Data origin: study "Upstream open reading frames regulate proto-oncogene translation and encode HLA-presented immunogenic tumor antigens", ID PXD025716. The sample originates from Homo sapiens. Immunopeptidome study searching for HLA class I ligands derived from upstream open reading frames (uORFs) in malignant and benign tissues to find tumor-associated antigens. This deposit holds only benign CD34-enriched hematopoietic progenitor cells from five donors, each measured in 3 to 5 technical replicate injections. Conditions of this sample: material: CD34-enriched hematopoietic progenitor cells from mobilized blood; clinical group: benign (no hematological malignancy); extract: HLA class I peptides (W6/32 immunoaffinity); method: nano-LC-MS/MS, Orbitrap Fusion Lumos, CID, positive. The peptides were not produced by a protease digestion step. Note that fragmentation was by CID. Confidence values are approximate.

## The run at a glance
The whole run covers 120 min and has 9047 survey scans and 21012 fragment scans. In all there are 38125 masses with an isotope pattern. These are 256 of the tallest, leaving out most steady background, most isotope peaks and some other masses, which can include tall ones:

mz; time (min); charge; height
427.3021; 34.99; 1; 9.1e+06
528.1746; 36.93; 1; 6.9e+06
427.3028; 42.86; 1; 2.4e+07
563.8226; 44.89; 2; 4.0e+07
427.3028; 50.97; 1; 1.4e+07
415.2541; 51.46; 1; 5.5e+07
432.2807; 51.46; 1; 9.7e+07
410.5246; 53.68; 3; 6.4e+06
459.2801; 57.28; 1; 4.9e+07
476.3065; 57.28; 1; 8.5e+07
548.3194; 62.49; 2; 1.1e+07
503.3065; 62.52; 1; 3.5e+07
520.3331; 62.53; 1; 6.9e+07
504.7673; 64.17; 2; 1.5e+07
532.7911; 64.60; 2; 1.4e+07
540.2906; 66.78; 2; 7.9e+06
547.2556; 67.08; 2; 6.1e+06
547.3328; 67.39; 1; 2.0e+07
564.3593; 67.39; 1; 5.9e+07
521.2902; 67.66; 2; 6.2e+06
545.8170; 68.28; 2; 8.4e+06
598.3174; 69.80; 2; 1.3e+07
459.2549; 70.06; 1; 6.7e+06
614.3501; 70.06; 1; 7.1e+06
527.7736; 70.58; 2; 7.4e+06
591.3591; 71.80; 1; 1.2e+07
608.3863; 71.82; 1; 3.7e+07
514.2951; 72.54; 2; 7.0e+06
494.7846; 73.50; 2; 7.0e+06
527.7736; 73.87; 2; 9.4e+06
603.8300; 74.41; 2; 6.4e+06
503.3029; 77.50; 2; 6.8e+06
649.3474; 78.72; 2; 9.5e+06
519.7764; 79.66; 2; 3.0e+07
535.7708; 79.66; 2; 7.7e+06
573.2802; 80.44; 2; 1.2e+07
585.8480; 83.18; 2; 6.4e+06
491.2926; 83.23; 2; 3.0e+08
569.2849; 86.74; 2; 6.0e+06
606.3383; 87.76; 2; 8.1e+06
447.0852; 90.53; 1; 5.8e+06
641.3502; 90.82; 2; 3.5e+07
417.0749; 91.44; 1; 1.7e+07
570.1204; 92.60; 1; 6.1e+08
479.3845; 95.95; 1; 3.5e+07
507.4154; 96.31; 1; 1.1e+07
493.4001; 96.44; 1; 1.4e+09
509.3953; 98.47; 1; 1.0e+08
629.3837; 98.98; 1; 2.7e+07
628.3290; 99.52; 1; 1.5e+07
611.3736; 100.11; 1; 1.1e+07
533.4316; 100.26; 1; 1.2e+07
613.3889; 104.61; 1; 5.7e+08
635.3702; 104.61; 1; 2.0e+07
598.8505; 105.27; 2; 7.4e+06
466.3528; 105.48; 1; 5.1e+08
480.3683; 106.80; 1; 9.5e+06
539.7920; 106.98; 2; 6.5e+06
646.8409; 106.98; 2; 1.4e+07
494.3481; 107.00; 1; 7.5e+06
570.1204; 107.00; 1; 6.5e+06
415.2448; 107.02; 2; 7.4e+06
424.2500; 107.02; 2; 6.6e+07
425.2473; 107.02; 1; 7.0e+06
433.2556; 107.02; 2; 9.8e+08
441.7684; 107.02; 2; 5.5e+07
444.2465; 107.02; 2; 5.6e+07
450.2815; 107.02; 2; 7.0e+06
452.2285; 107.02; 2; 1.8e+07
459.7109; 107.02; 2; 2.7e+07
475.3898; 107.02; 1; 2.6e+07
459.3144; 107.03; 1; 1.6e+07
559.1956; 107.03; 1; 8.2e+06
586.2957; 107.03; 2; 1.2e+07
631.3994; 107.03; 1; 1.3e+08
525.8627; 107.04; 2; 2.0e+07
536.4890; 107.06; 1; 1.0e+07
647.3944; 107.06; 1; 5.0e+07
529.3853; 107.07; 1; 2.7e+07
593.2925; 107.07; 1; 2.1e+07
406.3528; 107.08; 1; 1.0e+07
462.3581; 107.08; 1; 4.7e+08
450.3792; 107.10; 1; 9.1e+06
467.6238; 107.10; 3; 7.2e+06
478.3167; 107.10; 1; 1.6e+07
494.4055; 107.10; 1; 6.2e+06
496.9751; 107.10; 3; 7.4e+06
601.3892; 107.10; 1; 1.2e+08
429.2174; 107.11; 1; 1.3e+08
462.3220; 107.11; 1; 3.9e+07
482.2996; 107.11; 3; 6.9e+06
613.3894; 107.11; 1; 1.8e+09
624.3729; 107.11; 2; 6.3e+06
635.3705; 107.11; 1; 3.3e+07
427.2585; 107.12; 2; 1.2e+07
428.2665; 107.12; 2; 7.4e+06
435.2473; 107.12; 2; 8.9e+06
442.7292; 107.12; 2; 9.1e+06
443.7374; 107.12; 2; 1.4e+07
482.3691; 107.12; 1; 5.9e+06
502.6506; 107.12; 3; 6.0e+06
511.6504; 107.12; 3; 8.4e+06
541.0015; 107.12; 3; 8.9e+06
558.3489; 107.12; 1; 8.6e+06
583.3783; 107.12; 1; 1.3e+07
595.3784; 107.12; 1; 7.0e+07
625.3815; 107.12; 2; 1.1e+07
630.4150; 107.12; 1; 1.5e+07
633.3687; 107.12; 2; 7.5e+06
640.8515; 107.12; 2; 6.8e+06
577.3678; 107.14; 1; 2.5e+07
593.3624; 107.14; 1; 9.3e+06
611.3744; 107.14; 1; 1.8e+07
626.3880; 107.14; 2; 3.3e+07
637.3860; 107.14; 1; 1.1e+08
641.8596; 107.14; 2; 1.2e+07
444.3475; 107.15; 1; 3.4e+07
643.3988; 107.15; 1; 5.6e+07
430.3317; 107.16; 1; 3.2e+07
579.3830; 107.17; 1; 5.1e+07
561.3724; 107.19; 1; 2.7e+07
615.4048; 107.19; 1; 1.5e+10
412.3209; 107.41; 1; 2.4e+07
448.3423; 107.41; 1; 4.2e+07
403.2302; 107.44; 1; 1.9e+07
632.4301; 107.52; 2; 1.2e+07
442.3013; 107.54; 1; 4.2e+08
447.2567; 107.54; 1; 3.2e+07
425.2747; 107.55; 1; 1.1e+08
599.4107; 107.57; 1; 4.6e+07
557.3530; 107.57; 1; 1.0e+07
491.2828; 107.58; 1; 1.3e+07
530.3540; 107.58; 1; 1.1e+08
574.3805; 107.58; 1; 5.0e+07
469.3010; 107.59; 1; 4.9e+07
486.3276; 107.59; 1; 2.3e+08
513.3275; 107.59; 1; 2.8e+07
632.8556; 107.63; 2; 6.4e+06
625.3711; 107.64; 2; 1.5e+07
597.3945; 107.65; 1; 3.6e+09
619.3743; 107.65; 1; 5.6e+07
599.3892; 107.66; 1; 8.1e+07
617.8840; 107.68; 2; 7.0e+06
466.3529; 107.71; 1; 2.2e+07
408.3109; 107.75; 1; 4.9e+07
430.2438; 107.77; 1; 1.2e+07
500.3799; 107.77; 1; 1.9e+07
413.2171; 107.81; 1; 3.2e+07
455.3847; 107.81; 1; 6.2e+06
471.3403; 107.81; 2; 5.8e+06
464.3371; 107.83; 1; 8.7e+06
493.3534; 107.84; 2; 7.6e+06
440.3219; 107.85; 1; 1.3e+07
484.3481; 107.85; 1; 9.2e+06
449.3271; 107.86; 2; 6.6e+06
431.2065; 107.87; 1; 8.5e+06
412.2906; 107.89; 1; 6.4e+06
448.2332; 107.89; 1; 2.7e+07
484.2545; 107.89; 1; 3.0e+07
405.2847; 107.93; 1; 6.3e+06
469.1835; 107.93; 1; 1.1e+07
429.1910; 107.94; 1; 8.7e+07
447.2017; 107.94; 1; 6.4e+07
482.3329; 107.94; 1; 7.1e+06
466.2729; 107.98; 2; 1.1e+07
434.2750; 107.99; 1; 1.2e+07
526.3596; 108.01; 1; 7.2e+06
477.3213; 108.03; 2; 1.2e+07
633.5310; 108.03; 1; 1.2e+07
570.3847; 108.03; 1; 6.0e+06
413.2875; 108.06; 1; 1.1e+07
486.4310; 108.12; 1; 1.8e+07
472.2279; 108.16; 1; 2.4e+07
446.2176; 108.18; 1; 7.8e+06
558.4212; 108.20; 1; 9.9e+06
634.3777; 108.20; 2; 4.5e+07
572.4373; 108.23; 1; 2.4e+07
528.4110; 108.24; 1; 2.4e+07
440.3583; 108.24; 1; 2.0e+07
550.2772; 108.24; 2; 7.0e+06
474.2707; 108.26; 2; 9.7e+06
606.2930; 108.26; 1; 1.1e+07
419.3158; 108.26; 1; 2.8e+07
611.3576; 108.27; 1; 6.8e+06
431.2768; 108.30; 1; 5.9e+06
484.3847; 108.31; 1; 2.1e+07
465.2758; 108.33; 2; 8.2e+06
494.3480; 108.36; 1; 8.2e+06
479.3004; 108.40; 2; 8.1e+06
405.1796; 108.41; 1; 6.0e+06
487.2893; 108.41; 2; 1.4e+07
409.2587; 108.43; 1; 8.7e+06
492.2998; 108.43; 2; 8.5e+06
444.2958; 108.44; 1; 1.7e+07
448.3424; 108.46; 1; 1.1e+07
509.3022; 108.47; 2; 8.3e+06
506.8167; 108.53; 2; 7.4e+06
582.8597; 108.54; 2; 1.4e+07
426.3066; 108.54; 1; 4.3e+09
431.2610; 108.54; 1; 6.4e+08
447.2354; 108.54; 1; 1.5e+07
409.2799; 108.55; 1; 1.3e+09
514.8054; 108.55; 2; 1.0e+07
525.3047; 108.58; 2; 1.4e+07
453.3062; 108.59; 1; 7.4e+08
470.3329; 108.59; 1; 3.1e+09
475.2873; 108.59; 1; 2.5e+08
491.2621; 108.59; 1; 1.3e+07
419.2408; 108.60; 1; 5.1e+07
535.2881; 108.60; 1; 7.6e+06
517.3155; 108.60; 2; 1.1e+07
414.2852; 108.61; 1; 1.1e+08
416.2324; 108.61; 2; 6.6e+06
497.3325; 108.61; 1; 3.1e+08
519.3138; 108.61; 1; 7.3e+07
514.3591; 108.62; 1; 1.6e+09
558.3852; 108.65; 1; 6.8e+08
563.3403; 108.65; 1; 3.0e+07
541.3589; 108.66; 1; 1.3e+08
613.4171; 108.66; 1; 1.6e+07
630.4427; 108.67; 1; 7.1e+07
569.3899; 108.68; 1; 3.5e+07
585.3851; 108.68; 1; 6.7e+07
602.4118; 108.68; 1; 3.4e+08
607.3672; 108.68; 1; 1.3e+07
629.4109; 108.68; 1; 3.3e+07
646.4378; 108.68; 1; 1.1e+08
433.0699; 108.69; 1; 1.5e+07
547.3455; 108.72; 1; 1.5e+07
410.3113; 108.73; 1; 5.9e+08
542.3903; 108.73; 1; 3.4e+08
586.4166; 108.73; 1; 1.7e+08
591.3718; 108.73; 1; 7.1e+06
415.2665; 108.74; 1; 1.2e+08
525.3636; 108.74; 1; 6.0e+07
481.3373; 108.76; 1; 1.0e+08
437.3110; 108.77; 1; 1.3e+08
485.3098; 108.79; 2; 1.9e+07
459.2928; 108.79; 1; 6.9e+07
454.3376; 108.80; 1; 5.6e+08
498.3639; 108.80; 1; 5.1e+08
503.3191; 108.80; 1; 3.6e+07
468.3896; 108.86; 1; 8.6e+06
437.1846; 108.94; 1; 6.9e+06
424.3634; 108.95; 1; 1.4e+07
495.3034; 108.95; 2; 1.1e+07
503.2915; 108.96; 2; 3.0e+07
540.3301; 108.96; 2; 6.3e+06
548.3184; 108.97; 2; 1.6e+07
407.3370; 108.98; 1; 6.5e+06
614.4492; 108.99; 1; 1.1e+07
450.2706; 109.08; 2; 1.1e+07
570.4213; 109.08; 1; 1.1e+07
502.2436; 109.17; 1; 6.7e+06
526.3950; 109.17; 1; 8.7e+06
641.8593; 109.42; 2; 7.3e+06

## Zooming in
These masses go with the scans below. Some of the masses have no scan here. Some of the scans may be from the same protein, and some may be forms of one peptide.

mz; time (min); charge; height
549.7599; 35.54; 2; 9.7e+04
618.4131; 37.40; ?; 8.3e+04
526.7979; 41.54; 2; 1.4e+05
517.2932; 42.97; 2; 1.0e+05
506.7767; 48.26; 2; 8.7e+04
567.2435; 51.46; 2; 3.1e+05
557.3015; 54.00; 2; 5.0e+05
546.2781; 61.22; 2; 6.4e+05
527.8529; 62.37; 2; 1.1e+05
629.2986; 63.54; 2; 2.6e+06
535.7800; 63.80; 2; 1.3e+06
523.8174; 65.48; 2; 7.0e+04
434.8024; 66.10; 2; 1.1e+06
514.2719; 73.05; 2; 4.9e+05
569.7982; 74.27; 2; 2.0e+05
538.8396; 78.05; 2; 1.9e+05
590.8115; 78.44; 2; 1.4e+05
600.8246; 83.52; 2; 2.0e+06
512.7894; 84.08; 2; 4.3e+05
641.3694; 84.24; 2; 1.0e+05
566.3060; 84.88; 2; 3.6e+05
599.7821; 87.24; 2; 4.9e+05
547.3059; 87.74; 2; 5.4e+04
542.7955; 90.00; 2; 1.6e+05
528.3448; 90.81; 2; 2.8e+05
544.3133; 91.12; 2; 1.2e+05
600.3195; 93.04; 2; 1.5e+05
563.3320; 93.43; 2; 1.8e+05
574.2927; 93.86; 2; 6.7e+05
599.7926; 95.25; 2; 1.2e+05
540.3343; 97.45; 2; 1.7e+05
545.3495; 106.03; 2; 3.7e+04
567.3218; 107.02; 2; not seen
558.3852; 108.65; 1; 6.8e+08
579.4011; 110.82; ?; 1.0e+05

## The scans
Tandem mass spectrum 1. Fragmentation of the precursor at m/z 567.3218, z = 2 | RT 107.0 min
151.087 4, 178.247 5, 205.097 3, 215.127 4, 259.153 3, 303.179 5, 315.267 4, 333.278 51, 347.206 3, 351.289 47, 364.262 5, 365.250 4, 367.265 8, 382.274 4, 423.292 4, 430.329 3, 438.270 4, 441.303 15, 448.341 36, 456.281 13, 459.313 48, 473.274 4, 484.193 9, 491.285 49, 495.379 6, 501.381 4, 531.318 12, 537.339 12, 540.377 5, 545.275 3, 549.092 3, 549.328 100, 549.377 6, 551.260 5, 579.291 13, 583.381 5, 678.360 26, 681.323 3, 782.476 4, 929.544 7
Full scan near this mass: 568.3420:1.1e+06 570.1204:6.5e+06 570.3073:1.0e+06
Shortlist:
1. ATLGIVQVFW | 0.90
Protein: V-type proton ATPase catalytic subunit A (ATP6V1A, P38606)
Ion assignments:
678.360: y5
456.281: b5
579.291: y4
537.339: b6-H2O
929.544: b9
438.270: b5-H2O
782.476: b8
205.097: y1

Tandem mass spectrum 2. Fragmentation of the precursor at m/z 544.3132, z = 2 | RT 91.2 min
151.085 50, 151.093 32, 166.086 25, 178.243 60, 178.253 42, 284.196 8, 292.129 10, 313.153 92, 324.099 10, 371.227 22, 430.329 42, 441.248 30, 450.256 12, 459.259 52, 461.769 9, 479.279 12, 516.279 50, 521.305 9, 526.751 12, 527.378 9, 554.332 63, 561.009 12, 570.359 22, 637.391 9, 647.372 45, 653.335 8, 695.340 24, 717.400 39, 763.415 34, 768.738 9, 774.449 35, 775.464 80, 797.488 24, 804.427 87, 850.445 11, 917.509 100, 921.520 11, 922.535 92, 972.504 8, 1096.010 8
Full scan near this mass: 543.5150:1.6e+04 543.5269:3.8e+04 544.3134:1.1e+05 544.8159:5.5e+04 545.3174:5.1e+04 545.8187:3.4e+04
Shortlist:
1. AVLSYLKFF | 0.99
Protein: Protein O-mannosyl-transferase 1 (POMT1, Q9Y6A1)
Ion assignments:
917.509: y7
922.535: b8
313.153: y2
804.427: y6
775.464: b7
554.332: y4
459.259: y7++
516.279: b5-H2O
647.372: b6
717.400: y5
441.248: y3
166.086: y1
371.227: b4
450.256: y7-H2O++
461.769: b8++
284.196: b3

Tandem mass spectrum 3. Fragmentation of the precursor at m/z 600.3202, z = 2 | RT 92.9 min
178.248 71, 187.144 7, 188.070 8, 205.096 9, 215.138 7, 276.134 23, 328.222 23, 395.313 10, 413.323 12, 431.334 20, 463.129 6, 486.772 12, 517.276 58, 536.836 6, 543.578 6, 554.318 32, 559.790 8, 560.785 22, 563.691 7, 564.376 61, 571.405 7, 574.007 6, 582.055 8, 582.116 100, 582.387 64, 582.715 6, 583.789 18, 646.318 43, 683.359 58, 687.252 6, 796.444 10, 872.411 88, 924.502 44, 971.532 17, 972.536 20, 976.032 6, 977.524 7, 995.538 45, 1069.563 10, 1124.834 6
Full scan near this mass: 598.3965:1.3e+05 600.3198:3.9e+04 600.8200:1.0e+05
Shortlist:
1. TILPEELQAW | 0.99
Protein: Zinc finger protein 394 (ZNF394, Q53GI3) (or a close relative)
Ion assignments:
872.411: y7
683.359: b6
517.276: y4
995.538: b9
924.502: b8
646.318: y5
554.318: b5
276.134: y2
328.222: b3
796.444: b7
205.096: y1
187.144: a2
977.524: b9-H2O
215.138: b2

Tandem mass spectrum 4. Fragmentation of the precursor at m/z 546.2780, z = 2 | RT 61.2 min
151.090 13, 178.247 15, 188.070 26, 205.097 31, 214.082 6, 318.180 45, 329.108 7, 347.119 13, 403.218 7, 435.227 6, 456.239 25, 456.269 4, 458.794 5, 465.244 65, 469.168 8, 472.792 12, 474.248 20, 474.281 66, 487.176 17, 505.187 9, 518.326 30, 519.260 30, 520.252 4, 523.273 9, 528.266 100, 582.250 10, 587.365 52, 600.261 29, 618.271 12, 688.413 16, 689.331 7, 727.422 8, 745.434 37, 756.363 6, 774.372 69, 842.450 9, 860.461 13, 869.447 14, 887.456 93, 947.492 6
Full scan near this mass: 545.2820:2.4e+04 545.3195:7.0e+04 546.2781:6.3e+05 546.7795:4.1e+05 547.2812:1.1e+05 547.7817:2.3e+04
Shortlist:
1. GSSDGTIRLW | 0.99
Protein: WD repeat-containing protein 48 (WDR48, Q8TAF3)
Ion assignments:
887.456: b9
774.372: b8
474.281: y3
465.244: y8-H2O++
587.365: y4
318.180: y2
745.434: y6
205.097: y1
600.261: b7-H2O
474.248: y8++
487.176: b6-H2O
688.413: y5
869.447: b9-H2O
347.119: b4
860.461: y7
618.271: b7
842.450: y7-H2O
505.187: b6
727.422: y6-H2O
329.108: b4-H2O
756.363: b8-H2O
214.082: b3-H2O
947.492: y8
435.227: b9-H2O++
456.269: y3-H2O

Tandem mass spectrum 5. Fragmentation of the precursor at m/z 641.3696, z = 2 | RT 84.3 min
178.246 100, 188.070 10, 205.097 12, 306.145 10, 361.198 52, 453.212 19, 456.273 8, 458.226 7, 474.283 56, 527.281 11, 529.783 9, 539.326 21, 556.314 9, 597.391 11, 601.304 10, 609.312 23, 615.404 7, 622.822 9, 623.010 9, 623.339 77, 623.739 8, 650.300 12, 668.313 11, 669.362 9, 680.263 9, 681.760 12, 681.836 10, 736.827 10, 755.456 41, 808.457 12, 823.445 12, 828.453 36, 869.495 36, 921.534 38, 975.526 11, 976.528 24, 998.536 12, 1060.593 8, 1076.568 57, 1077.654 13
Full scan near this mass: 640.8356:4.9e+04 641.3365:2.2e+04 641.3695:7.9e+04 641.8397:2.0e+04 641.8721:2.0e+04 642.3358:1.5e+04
Shortlist:
1. GLIENPALLRW | 0.99
Protein: NADH dehydrogenase [ubiquinone] 1 beta subcomplex subunit 4 (NDUFB4, O95168)
Ion assignments:
474.283: y3
361.198: y2
755.456: y6
921.534: b9
869.495: y7
539.326: b10++
1077.654: b10
808.457: b8
998.536: y8
205.097: y1
527.281: b5
556.314: y9++
456.273: y3-H2O
Likely co-fragmented peptide: GTADITLRFTW [z=2] - y2 306.145, y3 453.212, b5 458.226, y4 609.312, y6 823.445, b8 828.453, b9 975.526, b10 1076.568

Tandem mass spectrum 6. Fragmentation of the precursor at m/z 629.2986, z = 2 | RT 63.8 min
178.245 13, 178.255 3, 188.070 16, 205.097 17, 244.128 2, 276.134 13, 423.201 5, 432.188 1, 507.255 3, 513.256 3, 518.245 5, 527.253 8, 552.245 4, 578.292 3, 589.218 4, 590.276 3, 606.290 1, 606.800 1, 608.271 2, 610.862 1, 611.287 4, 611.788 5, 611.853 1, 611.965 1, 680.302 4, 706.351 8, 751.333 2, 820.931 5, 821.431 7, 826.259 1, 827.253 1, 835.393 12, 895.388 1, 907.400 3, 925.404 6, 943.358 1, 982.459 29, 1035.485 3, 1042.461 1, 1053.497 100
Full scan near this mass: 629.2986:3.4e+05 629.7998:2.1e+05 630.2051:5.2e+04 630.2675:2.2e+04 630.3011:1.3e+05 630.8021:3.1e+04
Shortlist:
1. KSFGSAQEFAW | 0.99
Protein: Coatomer subunit beta' (COPB2, P35606)
Ion assignments:
1053.497: b10
982.459: b9
205.097: y1
276.134: y2
835.393: b8
706.351: b7
527.253: b10++
423.201: y3
518.245: b10-H2O++
552.245: y4
680.302: y5
578.292: b6
507.255: b5
1035.485: b10-H2O
751.333: y6
895.388: y8
1042.461: y9

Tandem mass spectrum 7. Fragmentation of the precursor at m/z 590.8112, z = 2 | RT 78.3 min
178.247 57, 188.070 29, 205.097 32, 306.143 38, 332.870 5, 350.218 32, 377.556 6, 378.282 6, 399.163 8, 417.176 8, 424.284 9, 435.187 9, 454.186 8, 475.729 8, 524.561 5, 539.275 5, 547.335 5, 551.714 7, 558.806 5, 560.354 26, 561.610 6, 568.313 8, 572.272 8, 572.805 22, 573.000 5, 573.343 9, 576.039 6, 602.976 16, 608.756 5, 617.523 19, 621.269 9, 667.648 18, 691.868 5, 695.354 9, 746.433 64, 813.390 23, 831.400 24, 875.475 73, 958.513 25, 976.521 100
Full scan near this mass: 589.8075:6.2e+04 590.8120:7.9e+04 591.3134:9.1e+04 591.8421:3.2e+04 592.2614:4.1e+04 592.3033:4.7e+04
Shortlist:
1. IVHPLWETW | 0.99
Protein: 3',5'-cyclic-AMP phosphodiesterase 4B (PDE4B, Q07343) (or a close relative)
Ion assignments:
976.521: b8
875.475: b7
746.433: b6
306.143: y2
350.218: b3
205.097: y1
560.354: b5
958.513: b8-H2O
831.400: y6
813.390: y6-H2O
621.269: y4
435.187: y3
475.729: y7-H2O++
417.176: y3-H2O

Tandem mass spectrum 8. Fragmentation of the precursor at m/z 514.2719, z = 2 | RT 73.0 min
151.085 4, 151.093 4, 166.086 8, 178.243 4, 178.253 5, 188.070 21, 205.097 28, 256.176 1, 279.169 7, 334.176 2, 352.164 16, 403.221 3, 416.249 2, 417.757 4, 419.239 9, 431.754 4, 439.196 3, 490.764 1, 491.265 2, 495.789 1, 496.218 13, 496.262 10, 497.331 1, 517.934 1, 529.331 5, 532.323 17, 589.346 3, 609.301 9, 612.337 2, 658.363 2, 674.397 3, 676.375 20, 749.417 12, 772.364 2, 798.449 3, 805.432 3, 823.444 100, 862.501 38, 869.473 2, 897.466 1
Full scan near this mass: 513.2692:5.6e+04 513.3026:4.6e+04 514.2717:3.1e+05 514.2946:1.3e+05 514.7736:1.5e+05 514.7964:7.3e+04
Shortlist:
1. RVYIGSFW | 0.99
Protein: EH domain-containing protein 2 (EHD2, Q9NZN4) (or a close relative)
Ion assignments:
823.444: b7
205.097: y1
676.375: b6
532.323: b4
352.164: y2
496.218: y4
419.239: b3
609.301: y5
805.432: b7-H2O
403.221: b7-H2O++
589.346: b5
439.196: y3
772.364: y6
658.363: b6-H2O
334.176: YIG internal
256.176: b2
Likely co-fragmented peptide: KSVTLGYLF [z=2] - y1 166.086, y2 279.169, b4 416.249, b5 529.331, y5 612.337, b7 749.417, b8 862.501

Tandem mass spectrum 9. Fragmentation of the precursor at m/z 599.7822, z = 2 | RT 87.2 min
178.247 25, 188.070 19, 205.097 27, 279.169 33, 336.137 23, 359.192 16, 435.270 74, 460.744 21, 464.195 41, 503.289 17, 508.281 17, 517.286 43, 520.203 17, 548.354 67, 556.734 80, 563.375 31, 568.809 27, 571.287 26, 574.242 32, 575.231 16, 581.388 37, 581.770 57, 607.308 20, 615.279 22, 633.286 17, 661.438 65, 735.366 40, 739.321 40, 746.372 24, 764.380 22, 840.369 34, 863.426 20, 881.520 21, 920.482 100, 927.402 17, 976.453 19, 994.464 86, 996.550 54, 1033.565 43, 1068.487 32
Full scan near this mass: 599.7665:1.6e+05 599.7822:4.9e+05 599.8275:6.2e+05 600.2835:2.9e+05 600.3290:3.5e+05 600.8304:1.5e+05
Shortlist:
1. ASLSTFQQMW | 0.99
Protein: Actin, alpha skeletal muscle (ACTA1, P68133) (or a close relative)
Ion assignments:
994.464: b9
464.195: y3
739.321: y5
735.366: b7
840.369: y6
574.242: y4-H2O
205.097: y1
336.137: y2
863.426: b8
607.308: b6
976.453: b9-H2O
927.402: y7
575.231: y4-NH3
359.192: b4
Likely co-fragmented peptide: TTDGYLLRLF [z=2] - y2 279.169, y3 435.270, y4 548.354, y5 661.438, b7 764.380, y7 881.520, b8 920.482, y8 996.550, b9 1033.565

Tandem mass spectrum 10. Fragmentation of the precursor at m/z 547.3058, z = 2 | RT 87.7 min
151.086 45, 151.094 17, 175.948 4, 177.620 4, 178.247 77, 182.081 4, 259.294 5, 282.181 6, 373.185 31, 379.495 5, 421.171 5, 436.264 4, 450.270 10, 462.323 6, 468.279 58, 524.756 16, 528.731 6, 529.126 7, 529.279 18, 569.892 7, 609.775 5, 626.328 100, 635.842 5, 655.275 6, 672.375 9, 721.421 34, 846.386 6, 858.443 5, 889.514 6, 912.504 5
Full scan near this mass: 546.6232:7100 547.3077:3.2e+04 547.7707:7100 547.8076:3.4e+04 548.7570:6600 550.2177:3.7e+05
Shortlist:
1. VSLPAPGVPAW | 0.90
Protein: Male-enhanced antigen 1 (MEA1, Q16626)
Ion assignments:
626.328: y6
468.279: b5
721.421: b8
373.185: y3
529.279: y5
450.270: b5-H2O
889.514: b10
282.181: b3-H2O

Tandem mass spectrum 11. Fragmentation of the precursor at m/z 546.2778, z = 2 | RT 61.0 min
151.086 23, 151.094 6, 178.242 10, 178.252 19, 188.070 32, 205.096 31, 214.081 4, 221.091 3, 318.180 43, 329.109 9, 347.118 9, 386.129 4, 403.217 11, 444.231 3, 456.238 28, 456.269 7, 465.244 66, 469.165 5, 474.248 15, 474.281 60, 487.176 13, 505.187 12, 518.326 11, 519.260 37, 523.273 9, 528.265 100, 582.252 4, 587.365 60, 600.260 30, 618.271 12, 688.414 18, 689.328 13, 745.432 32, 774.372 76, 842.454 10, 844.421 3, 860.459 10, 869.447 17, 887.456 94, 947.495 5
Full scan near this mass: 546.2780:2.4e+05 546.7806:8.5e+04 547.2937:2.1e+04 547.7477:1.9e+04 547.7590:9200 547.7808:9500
Same precursor as scan 4 and at about the same time. Shared peaks include that scan's y2, y3, y4, y5, y6, y7, y8 and y8++.
Shortlist:
1. GSSDGTIRLW | 0.99
Protein: WD repeat-containing protein 48 (WDR48, Q8TAF3)
Ion assignments:
887.456: b9
774.372: b8
465.244: y8-H2O++
474.281: y3
587.365: y4
318.180: y2
745.432: y6
205.096: y1
600.260: b7-H2O
688.414: y5
869.447: b9-H2O
474.248: y8++
487.176: b6-H2O
618.271: b7
505.187: b6
860.459: y7
842.454: y7-H2O
347.118: b4
329.109: b4-H2O
456.269: y3-H2O
947.495: y8
214.081: b3-H2O
386.129: b5-H2O
444.231: b9++

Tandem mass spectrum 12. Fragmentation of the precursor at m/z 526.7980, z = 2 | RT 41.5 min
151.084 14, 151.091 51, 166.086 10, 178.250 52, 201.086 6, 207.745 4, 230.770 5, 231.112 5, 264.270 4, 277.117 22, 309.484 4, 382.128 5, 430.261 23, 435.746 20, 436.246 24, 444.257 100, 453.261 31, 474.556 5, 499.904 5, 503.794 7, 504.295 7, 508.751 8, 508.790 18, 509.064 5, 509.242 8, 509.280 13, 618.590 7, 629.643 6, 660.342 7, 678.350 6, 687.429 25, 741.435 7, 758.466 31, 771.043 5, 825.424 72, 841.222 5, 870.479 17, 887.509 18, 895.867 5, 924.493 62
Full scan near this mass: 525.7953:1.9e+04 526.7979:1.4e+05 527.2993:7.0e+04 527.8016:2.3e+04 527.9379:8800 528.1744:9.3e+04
Shortlist:
1. KVFRGVAEF | 0.99
Protein: Zinc finger protein 275 (ZNF275, Q9NSD4)
Ion assignments:
444.257: b8++
825.424: y7
924.493: y8
758.466: b7
687.429: b6
277.117: y2-H2O
435.746: b8-NH3++
887.509: b8
870.479: b8-NH3
166.086: y1
660.342: y6-H2O
741.435: b7-NH3
678.350: y6
201.086: AE internal

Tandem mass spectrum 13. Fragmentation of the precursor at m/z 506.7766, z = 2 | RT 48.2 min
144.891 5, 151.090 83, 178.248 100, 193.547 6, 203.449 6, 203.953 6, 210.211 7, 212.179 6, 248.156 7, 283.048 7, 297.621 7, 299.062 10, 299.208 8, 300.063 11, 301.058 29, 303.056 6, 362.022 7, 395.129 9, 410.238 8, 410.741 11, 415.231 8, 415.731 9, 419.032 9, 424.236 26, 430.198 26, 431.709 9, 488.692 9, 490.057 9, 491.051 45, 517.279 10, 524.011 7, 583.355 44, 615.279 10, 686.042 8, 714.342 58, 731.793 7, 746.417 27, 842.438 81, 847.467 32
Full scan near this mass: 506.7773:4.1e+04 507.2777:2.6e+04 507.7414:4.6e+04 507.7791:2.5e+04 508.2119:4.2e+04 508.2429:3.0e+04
Shortlist:
1. VAKVGQYTF | 0.99
Protein: NADH dehydrogenase [ubiquinone] 1 alpha subcomplex subunit 11 (NDUFA11, Q86Y39)
Ion assignments:
842.438: y7
714.342: y6
583.355: b6
847.467: b8
746.417: b7
424.236: b8++
430.198: y3
615.279: y5
415.231: b8-H2O++
299.208: b3

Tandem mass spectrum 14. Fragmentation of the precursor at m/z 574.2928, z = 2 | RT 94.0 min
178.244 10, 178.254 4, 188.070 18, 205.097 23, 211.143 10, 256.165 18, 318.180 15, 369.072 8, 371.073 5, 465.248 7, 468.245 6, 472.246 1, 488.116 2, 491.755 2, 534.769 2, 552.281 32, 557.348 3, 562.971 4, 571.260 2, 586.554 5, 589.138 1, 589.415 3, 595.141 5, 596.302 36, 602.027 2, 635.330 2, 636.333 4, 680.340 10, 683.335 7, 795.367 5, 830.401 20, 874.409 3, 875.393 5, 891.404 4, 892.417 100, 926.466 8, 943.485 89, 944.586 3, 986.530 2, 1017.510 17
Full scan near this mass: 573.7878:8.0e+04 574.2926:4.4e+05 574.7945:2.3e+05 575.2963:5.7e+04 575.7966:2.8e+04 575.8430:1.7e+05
Shortlist:
1. AALPDQSFLW | 0.99
Protein: Programmed cell death protein 6 (PDCD6, O75340)
Ion assignments:
892.417: y7
943.485: b9
596.302: b6
552.281: y4
205.097: y1
830.401: b8
256.165: b3
318.180: y2
680.340: y5
211.143: LP internal
926.466: b9-NH3
465.248: y3
683.335: b7
468.245: b5
875.393: y7-NH3
795.367: y6
874.409: y7-H2O

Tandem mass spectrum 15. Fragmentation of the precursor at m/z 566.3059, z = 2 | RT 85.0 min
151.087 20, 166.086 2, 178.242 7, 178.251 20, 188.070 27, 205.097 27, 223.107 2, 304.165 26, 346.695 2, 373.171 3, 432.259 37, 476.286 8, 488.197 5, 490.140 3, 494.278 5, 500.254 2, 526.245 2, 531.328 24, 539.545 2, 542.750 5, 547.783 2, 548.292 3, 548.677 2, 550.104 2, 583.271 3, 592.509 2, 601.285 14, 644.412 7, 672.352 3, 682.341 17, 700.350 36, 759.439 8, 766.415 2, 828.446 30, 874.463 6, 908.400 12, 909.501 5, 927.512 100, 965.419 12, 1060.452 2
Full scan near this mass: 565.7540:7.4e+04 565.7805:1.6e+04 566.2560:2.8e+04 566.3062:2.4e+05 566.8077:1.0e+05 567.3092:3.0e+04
Shortlist:
1. GSLDDLVKVW | 0.99
Protein: Superkiller complex protein 8 (SKIC8, Q9GZS3)
Ion assignments:
927.512: b9
432.259: y3
700.350: b7
828.446: b8
205.097: y1
304.165: y2
531.328: y4
682.341: b7-H2O
601.285: b6
759.439: y6
644.412: y5
874.463: y7
488.197: b5
909.501: b9-H2O
494.278: y8++
672.352: a7
373.171: b4
583.271: b6-H2O

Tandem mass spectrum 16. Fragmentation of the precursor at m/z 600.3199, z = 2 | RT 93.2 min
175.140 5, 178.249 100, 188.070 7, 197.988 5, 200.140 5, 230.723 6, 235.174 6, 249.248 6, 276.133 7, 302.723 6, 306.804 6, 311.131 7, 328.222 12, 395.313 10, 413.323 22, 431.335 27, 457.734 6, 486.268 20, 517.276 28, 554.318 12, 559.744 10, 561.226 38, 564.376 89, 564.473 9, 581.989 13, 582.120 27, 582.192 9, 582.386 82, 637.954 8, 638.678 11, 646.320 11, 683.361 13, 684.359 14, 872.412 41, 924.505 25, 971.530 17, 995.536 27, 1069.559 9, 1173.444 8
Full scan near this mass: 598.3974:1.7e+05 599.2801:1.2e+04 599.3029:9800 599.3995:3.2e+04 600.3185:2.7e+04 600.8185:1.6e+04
Same precursor as scan 3 and at about the same time. Shared peaks include that scan's b5, b6, b8, b9, y2, y4, y5 and y7.
Shortlist:
1. TILPEELQAW | 0.99
Protein: Zinc finger protein 394 (ZNF394, Q53GI3) (or a close relative)
Ion assignments:
872.412: y7
517.276: y4
995.536: b9
924.505: b8
683.361: b6
554.318: b5
328.222: b3
646.320: y5
276.133: y2

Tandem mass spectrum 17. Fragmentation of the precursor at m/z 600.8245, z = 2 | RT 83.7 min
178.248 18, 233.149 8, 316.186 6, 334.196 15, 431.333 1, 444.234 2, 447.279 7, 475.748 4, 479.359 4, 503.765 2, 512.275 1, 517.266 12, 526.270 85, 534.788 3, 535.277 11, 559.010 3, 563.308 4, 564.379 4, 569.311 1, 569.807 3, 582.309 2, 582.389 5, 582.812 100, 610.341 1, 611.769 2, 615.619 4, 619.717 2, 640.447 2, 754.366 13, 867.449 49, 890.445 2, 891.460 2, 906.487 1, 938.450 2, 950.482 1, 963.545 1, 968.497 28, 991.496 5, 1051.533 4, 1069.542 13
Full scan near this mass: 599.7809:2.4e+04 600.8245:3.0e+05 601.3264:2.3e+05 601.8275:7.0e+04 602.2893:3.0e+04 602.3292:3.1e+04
Shortlist:
1. RTWFYITTI | 0.99
Protein: DENN domain-containing protein 10 (DENND10, Q8TCE6)
Ion assignments:
526.270: b8-H2O++
867.449: b6
968.497: b7
334.196: y3
754.366: b5
1069.542: b8
535.277: b8++
233.149: y2
447.279: y4
316.186: y3-H2O
1051.533: b8-H2O
475.748: b7-H2O++
444.234: b3
610.341: y5
950.482: b7-H2O

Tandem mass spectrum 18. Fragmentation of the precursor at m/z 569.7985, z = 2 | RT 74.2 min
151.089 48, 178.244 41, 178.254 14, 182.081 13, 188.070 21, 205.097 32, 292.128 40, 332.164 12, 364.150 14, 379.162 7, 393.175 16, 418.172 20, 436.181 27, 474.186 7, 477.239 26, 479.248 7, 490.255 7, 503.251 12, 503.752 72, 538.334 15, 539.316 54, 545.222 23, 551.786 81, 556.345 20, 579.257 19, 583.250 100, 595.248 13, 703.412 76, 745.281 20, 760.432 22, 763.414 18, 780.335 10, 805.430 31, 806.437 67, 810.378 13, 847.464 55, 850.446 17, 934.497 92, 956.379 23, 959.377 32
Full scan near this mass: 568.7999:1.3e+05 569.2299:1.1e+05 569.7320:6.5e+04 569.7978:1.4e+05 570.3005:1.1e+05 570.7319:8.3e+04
Shortlist:
1. KSLNIFGSSW | 0.99
Protein: V-type proton ATPase 116 kDa subunit a 1 (ATP6V0A1, Q93050) (or a close relative)
Ion assignments:
583.250: y5
934.497: b9
703.412: b6
847.464: b8
539.316: b5-NH3
292.128: y2
205.097: y1
436.181: y4
760.432: b7
556.345: b5
418.172: y4-H2O
538.334: b5-H2O
810.378: y7
379.162: y3

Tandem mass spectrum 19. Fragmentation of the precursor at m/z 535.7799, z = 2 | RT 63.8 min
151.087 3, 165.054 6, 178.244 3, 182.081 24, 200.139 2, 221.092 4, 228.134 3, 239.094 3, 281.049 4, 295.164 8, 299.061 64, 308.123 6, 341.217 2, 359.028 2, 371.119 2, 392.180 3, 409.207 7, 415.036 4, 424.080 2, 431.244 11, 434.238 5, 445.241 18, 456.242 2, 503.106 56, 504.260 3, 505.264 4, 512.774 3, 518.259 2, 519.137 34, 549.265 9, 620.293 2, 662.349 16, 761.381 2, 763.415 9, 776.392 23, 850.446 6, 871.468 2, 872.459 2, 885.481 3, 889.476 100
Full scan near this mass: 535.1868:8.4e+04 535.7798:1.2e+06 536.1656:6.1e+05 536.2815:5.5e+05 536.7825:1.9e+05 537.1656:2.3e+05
Shortlist:
1. KSFADINLY | 0.99
Protein: GTPase NRas (NRAS, P01111)
Ion assignments:
889.476: b8
182.081: y1
776.392: b7
445.241: b8++
662.349: b6
549.265: b5
295.164: y2
409.207: y3
434.238: b4
505.264: y4-NH3
228.134: IN internal
392.180: y3-NH3
620.293: y5-NH3
871.468: b8-H2O
341.217: INL internal
200.139: IN-CO internal
456.242: DINL internal

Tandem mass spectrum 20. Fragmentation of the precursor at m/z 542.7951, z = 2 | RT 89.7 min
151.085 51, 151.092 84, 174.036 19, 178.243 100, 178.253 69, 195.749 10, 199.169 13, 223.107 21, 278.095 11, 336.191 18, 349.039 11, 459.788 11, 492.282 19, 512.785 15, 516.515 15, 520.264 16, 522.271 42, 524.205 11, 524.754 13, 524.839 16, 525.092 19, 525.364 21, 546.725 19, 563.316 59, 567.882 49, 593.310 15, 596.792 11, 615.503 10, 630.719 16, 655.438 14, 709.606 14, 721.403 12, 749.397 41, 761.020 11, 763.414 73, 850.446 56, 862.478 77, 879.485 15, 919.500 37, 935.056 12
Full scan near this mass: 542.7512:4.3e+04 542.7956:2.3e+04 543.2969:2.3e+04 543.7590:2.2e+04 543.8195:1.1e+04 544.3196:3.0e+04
Shortlist:
1. KSYLAWIGF | 0.99
Protein: WD repeat and HMG-box DNA-binding protein 1 (WDHD1, O75717)
Ion assignments:
862.478: b7
563.316: b5
522.271: y4
749.397: b6
919.500: b8
223.107: y2
492.282: b4
336.191: y3
593.310: y5
721.403: a6

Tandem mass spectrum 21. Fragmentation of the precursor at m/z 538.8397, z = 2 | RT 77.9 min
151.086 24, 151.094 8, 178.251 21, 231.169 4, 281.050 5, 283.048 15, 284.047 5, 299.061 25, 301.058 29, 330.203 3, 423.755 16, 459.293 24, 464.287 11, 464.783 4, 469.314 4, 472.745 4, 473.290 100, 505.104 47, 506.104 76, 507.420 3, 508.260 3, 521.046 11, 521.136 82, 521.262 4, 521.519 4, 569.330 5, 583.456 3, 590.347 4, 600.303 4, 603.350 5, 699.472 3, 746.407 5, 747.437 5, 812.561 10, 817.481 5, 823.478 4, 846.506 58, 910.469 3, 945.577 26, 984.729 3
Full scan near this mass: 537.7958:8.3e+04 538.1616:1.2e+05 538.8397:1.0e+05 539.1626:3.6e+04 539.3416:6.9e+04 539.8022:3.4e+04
Shortlist:
1. YTLKLQVVL | 0.99
Protein: Structural maintenance of chromosomes flexible hinge domain-containing protein 1 (SMCHD1, A6NHR9)
Ion assignments:
473.290: b8++
846.506: b7
945.577: b8
423.755: b7++
464.287: b8-H2O++
812.561: y7
747.437: b6
231.169: y2
469.314: KLQV internal
699.472: y6

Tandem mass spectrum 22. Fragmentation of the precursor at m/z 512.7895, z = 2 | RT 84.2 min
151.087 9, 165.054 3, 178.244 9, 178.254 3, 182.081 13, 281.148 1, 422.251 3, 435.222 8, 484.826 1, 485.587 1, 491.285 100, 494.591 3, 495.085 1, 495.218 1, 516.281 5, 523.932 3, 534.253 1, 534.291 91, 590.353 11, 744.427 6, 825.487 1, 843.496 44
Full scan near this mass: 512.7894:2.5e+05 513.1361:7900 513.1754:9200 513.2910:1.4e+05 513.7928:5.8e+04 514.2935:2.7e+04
Shortlist:
1. YTAVVPLVY | 0.98
Protein: Immunoglobulin J chain (JCHAIN, P01591)
Ion assignments:
491.285: y4
534.291: b5
843.496: b8
182.081: y1
590.353: y5
435.222: b4
744.427: b7
516.281: b5-H2O
825.487: b8-H2O
281.148: y2

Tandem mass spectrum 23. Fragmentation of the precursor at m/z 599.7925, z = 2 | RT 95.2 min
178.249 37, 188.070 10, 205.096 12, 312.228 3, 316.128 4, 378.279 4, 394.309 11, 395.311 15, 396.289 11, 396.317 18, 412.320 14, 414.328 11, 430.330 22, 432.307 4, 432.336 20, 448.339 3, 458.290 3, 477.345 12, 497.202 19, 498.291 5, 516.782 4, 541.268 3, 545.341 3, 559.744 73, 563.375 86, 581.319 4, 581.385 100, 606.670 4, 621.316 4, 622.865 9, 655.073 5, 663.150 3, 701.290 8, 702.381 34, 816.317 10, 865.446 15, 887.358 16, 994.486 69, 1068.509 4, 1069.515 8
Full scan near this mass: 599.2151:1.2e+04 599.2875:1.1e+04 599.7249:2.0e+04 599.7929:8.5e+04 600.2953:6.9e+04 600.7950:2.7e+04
Shortlist:
1. VVLADGFYEW | 0.99
Protein: Abasic site processing protein HMCES (HMCES, Q96FZ2)
Ion assignments:
994.486: b9
702.381: b7
497.202: y3
887.358: y7
865.446: b8
205.096: y1
816.317: y6
701.290: y5
498.291: b5
316.128: y2-H2O
312.228: b3

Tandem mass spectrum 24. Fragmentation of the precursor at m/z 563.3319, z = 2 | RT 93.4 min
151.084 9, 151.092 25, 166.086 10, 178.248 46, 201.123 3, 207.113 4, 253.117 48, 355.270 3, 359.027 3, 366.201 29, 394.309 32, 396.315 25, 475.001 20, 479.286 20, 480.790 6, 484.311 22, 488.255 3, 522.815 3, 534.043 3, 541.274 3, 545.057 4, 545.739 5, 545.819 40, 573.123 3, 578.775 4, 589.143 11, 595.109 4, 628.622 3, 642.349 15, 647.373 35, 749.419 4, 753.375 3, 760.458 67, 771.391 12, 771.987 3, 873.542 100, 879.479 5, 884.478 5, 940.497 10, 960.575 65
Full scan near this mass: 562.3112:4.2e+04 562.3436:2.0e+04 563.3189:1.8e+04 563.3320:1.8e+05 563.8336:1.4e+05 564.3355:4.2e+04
Shortlist:
1. KLLEYILSF | 0.99
Protein: Glycerol-3-phosphate acyltransferase 1, mitochondrial (GPAM, Q9HCL2)
Ion assignments:
873.542: b7
760.458: b6
960.575: b8
253.117: y2
647.373: b5
366.201: y3
484.311: b4
479.286: y4
642.349: y5
771.391: y6
166.086: y1
480.790: b8++
884.478: y7
355.270: b3
753.375: y6-H2O
201.123: LS internal

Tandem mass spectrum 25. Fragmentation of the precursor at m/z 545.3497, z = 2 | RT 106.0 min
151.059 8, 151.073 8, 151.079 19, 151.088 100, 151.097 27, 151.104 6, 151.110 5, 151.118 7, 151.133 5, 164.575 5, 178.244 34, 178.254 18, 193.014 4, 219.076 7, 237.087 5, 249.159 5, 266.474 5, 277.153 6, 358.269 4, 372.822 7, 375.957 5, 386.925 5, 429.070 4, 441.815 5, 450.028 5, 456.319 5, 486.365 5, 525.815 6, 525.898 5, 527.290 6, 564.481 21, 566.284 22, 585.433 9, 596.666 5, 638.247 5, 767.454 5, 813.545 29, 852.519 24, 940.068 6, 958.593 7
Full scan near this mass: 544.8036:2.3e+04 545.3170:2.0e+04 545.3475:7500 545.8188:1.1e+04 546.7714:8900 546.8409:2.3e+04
Shortlist:
1. YLDIVKLLL | 0.90
Protein: Ankyrin repeat and KH domain-containing protein 1 (ANKHD1, Q8IWZ3)
Ion assignments:
813.545: y7
585.433: y5
958.593: b8
277.153: b2
249.159: a2
486.365: y4
358.269: y3

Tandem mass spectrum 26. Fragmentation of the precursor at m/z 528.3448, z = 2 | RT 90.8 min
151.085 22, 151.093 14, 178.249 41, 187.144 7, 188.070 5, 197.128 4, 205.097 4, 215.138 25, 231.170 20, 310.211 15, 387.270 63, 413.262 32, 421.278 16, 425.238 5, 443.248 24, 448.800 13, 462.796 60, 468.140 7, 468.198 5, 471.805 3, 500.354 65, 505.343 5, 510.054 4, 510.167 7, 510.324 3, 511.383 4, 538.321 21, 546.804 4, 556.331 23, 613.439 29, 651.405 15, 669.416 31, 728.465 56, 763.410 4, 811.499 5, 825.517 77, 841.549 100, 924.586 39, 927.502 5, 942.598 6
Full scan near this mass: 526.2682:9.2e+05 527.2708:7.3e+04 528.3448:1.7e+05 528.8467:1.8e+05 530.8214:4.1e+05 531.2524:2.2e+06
Shortlist:
1. ITLDLIRVL | 0.99
Protein: S1 RNA-binding domain-containing protein 1 (SRBD1, Q8N5C6)
Ion assignments:
841.549: y7
825.517: b7
500.354: y4
387.270: y3
462.796: b8++
728.465: y6
924.586: b8
413.262: b7++
669.416: b6
613.439: y5
215.138: b2
443.248: b4
556.331: b5
538.321: b5-H2O
231.170: y2
421.278: y7++
310.211: b3-H2O
651.405: b6-H2O
187.144: a2
942.598: y8
425.238: b4-H2O
197.128: b2-H2O
471.805: y8++

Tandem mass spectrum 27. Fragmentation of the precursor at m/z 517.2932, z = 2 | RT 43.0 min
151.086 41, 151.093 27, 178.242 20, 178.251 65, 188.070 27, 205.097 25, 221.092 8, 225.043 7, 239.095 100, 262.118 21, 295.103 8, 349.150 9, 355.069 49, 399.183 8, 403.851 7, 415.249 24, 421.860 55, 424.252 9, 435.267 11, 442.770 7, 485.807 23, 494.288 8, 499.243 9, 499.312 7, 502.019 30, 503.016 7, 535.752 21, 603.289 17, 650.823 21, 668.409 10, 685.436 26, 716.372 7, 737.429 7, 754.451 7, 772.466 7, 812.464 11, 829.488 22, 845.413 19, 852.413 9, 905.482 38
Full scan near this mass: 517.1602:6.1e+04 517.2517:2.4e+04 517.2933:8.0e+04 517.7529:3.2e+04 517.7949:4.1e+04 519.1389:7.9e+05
Shortlist:
1. KSRLSISGW | 0.99
Protein: Prolyl 3-hydroxylase OGFOD1 (OGFOD1, Q8N543)
Ion assignments:
905.482: y8
685.436: b6
205.097: y1
415.249: b8++
829.488: b8
262.118: y2
812.464: b8-NH3
668.409: b6-NH3
349.150: y3
772.466: b7
754.451: b7-H2O

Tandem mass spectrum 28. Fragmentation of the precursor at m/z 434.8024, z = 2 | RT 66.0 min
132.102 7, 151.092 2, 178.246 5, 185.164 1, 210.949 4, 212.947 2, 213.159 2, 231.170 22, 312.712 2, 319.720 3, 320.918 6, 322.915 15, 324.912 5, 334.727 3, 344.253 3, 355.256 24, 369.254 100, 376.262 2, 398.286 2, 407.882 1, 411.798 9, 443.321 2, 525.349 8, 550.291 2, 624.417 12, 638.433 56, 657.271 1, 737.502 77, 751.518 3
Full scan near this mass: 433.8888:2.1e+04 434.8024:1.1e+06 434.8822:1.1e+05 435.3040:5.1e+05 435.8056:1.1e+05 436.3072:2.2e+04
Shortlist: no reliable match

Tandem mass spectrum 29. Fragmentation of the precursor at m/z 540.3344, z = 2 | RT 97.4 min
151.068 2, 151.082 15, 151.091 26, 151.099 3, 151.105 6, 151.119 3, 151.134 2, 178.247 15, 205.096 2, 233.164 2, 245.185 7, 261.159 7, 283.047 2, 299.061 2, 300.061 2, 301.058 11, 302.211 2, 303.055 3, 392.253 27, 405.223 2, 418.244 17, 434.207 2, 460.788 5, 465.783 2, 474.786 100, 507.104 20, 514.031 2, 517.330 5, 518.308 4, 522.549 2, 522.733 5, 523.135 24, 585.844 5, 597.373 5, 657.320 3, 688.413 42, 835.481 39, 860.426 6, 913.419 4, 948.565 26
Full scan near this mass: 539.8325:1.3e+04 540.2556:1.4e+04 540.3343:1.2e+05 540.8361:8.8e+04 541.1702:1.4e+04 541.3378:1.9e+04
Shortlist:
1. RTFIGIFLI | 0.99
Protein: ER membrane protein complex subunit 1 (EMC1, Q8N766)
Ion assignments:
474.786: b8++
688.413: b6
835.481: b7
392.253: y3
948.565: b8
418.244: b7++
245.185: y2
261.159: FI internal
518.308: b4
465.783: b8-H2O++
233.164: FI-CO internal
405.223: b3

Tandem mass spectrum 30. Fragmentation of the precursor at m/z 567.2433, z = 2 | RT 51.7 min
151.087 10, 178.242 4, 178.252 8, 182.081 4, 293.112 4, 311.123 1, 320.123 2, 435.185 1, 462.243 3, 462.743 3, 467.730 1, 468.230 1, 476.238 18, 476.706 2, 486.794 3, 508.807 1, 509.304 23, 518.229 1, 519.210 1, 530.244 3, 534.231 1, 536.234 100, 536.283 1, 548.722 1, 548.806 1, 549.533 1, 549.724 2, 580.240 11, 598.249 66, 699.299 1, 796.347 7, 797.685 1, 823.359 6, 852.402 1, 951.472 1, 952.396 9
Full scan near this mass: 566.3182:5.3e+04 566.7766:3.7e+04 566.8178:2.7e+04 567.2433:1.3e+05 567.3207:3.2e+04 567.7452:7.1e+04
Shortlist:
1. YSSPYPQEY | 0.99
Protein: Histone acetyltransferase KAT6B (KAT6B, Q8WYB5) (or a close relative)
Ion assignments:
536.234: y4
598.249: b5
580.240: b5-H2O
952.396: b8
796.347: y6
823.359: b7
293.112: y2-H2O
182.081: y1
320.123: b3-H2O
311.123: y2
699.299: y5
435.185: b4
519.210: y4-NH3

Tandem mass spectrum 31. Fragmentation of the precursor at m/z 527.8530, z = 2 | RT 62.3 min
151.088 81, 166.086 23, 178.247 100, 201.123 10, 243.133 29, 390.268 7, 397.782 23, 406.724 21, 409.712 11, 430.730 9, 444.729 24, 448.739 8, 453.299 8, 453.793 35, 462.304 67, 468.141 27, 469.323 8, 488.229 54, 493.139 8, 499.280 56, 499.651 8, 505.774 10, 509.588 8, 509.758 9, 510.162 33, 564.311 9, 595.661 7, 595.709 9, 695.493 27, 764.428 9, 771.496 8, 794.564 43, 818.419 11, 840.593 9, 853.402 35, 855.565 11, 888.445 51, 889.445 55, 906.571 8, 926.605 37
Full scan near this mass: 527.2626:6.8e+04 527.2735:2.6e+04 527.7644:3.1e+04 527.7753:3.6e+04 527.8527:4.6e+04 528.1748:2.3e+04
Shortlist:
1. KALRLLVEL | 0.99
Protein: Phosphatidylinositol 3,4,5-trisphosphate-dependent Rac exchanger 1 protein (PREX1, Q8TCU6)
Ion assignments:
462.304: b8++
794.564: b7
926.605: y8
453.793: b8-NH3++
243.133: y2-H2O
695.493: b6
397.782: b7++
855.565: y7
469.323: b4
906.571: b8-NH3
453.299: b8-H2O++

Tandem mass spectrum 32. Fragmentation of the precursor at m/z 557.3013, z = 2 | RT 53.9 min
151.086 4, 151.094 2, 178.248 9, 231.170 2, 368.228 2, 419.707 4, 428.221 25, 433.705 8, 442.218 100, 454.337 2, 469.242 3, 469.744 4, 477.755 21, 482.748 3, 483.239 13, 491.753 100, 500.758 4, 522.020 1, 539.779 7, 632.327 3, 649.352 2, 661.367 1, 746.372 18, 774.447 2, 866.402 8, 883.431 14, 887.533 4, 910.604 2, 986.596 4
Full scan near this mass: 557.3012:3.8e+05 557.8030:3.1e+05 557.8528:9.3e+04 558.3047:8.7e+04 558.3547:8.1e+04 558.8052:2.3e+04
Shortlist:
1. RAAFWNHVL | 0.99
Protein: Molybdate-anion transporter (MFSD5, Q6N075)
Ion assignments:
442.218: b7++
491.753: b8++
746.372: b6
883.431: b7
483.239: b8-NH3++
433.705: b7-NH3++
866.402: b7-NH3
632.327: b5
482.748: b8-H2O++
231.170: y2
368.228: y3

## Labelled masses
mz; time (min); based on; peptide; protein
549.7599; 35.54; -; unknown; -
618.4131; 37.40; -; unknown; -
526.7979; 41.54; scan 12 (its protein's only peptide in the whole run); KVFRGVAEF; ZNF275 (rests on one peptide)
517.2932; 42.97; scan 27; KSRLSISGW; OGFOD1
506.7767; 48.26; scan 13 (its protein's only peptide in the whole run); VAKVGQYTF; NDUFA11 (rests on one peptide)
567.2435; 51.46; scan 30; YSSPYPQEY; KAT6B (or a close relative)
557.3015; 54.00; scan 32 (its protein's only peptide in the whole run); RAAFWNHVL; MFSD5 (rests on one peptide)
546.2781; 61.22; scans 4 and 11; GSSDGTIRLW; WDR48
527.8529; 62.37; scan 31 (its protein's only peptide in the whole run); KALRLLVEL; PREX1 (rests on one peptide)
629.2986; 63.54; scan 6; KSFGSAQEFAW; COPB2
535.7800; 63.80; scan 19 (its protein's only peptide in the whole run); KSFADINLY; NRAS (rests on one peptide)
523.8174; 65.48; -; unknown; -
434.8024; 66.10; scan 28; unknown; -
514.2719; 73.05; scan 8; RVYIGSFW; EHD2 (or a close relative)
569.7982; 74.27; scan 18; KSLNIFGSSW; ATP6V0A1 (or a close relative)
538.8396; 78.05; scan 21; YTLKLQVVL; SMCHD1
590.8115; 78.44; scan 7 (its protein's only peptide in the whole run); IVHPLWETW; PDE4B (or a close relative) (rests on one peptide)
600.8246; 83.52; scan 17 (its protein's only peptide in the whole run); RTWFYITTI; DENND10 (rests on one peptide)
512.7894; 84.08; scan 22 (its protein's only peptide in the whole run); YTAVVPLVY; JCHAIN (rests on one peptide)
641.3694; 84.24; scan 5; GLIENPALLRW; NDUFB4
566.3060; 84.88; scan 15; GSLDDLVKVW; SKIC8
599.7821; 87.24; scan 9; ASLSTFQQMW; ACTA1 (or a close relative)
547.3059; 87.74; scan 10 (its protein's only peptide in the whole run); VSLPAPGVPAW; MEA1 (rests on one peptide)
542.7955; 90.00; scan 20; KSYLAWIGF; WDHD1
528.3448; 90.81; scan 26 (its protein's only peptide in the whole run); ITLDLIRVL; SRBD1 (rests on one peptide)
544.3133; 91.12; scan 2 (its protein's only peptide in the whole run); AVLSYLKFF; POMT1 (rests on one peptide)
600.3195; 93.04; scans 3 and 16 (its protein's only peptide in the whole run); TILPEELQAW; ZNF394 (or a close relative) (rests on one peptide)
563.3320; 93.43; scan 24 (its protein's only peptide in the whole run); KLLEYILSF; GPAM (rests on one peptide)
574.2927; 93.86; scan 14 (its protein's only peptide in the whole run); AALPDQSFLW; PDCD6 (rests on one peptide)
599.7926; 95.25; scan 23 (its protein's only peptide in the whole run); VVLADGFYEW; HMCES (rests on one peptide)
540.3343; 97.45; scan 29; RTFIGIFLI; EMC1
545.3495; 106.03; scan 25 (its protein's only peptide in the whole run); YLDIVKLLL; ANKHD1 (rests on one peptide)
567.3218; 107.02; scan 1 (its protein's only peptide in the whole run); ATLGIVQVFW; ATP6V1A (rests on one peptide)
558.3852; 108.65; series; probably an ethoxylated polymer, one of a series 44.026 Da apart in neutral mass; -
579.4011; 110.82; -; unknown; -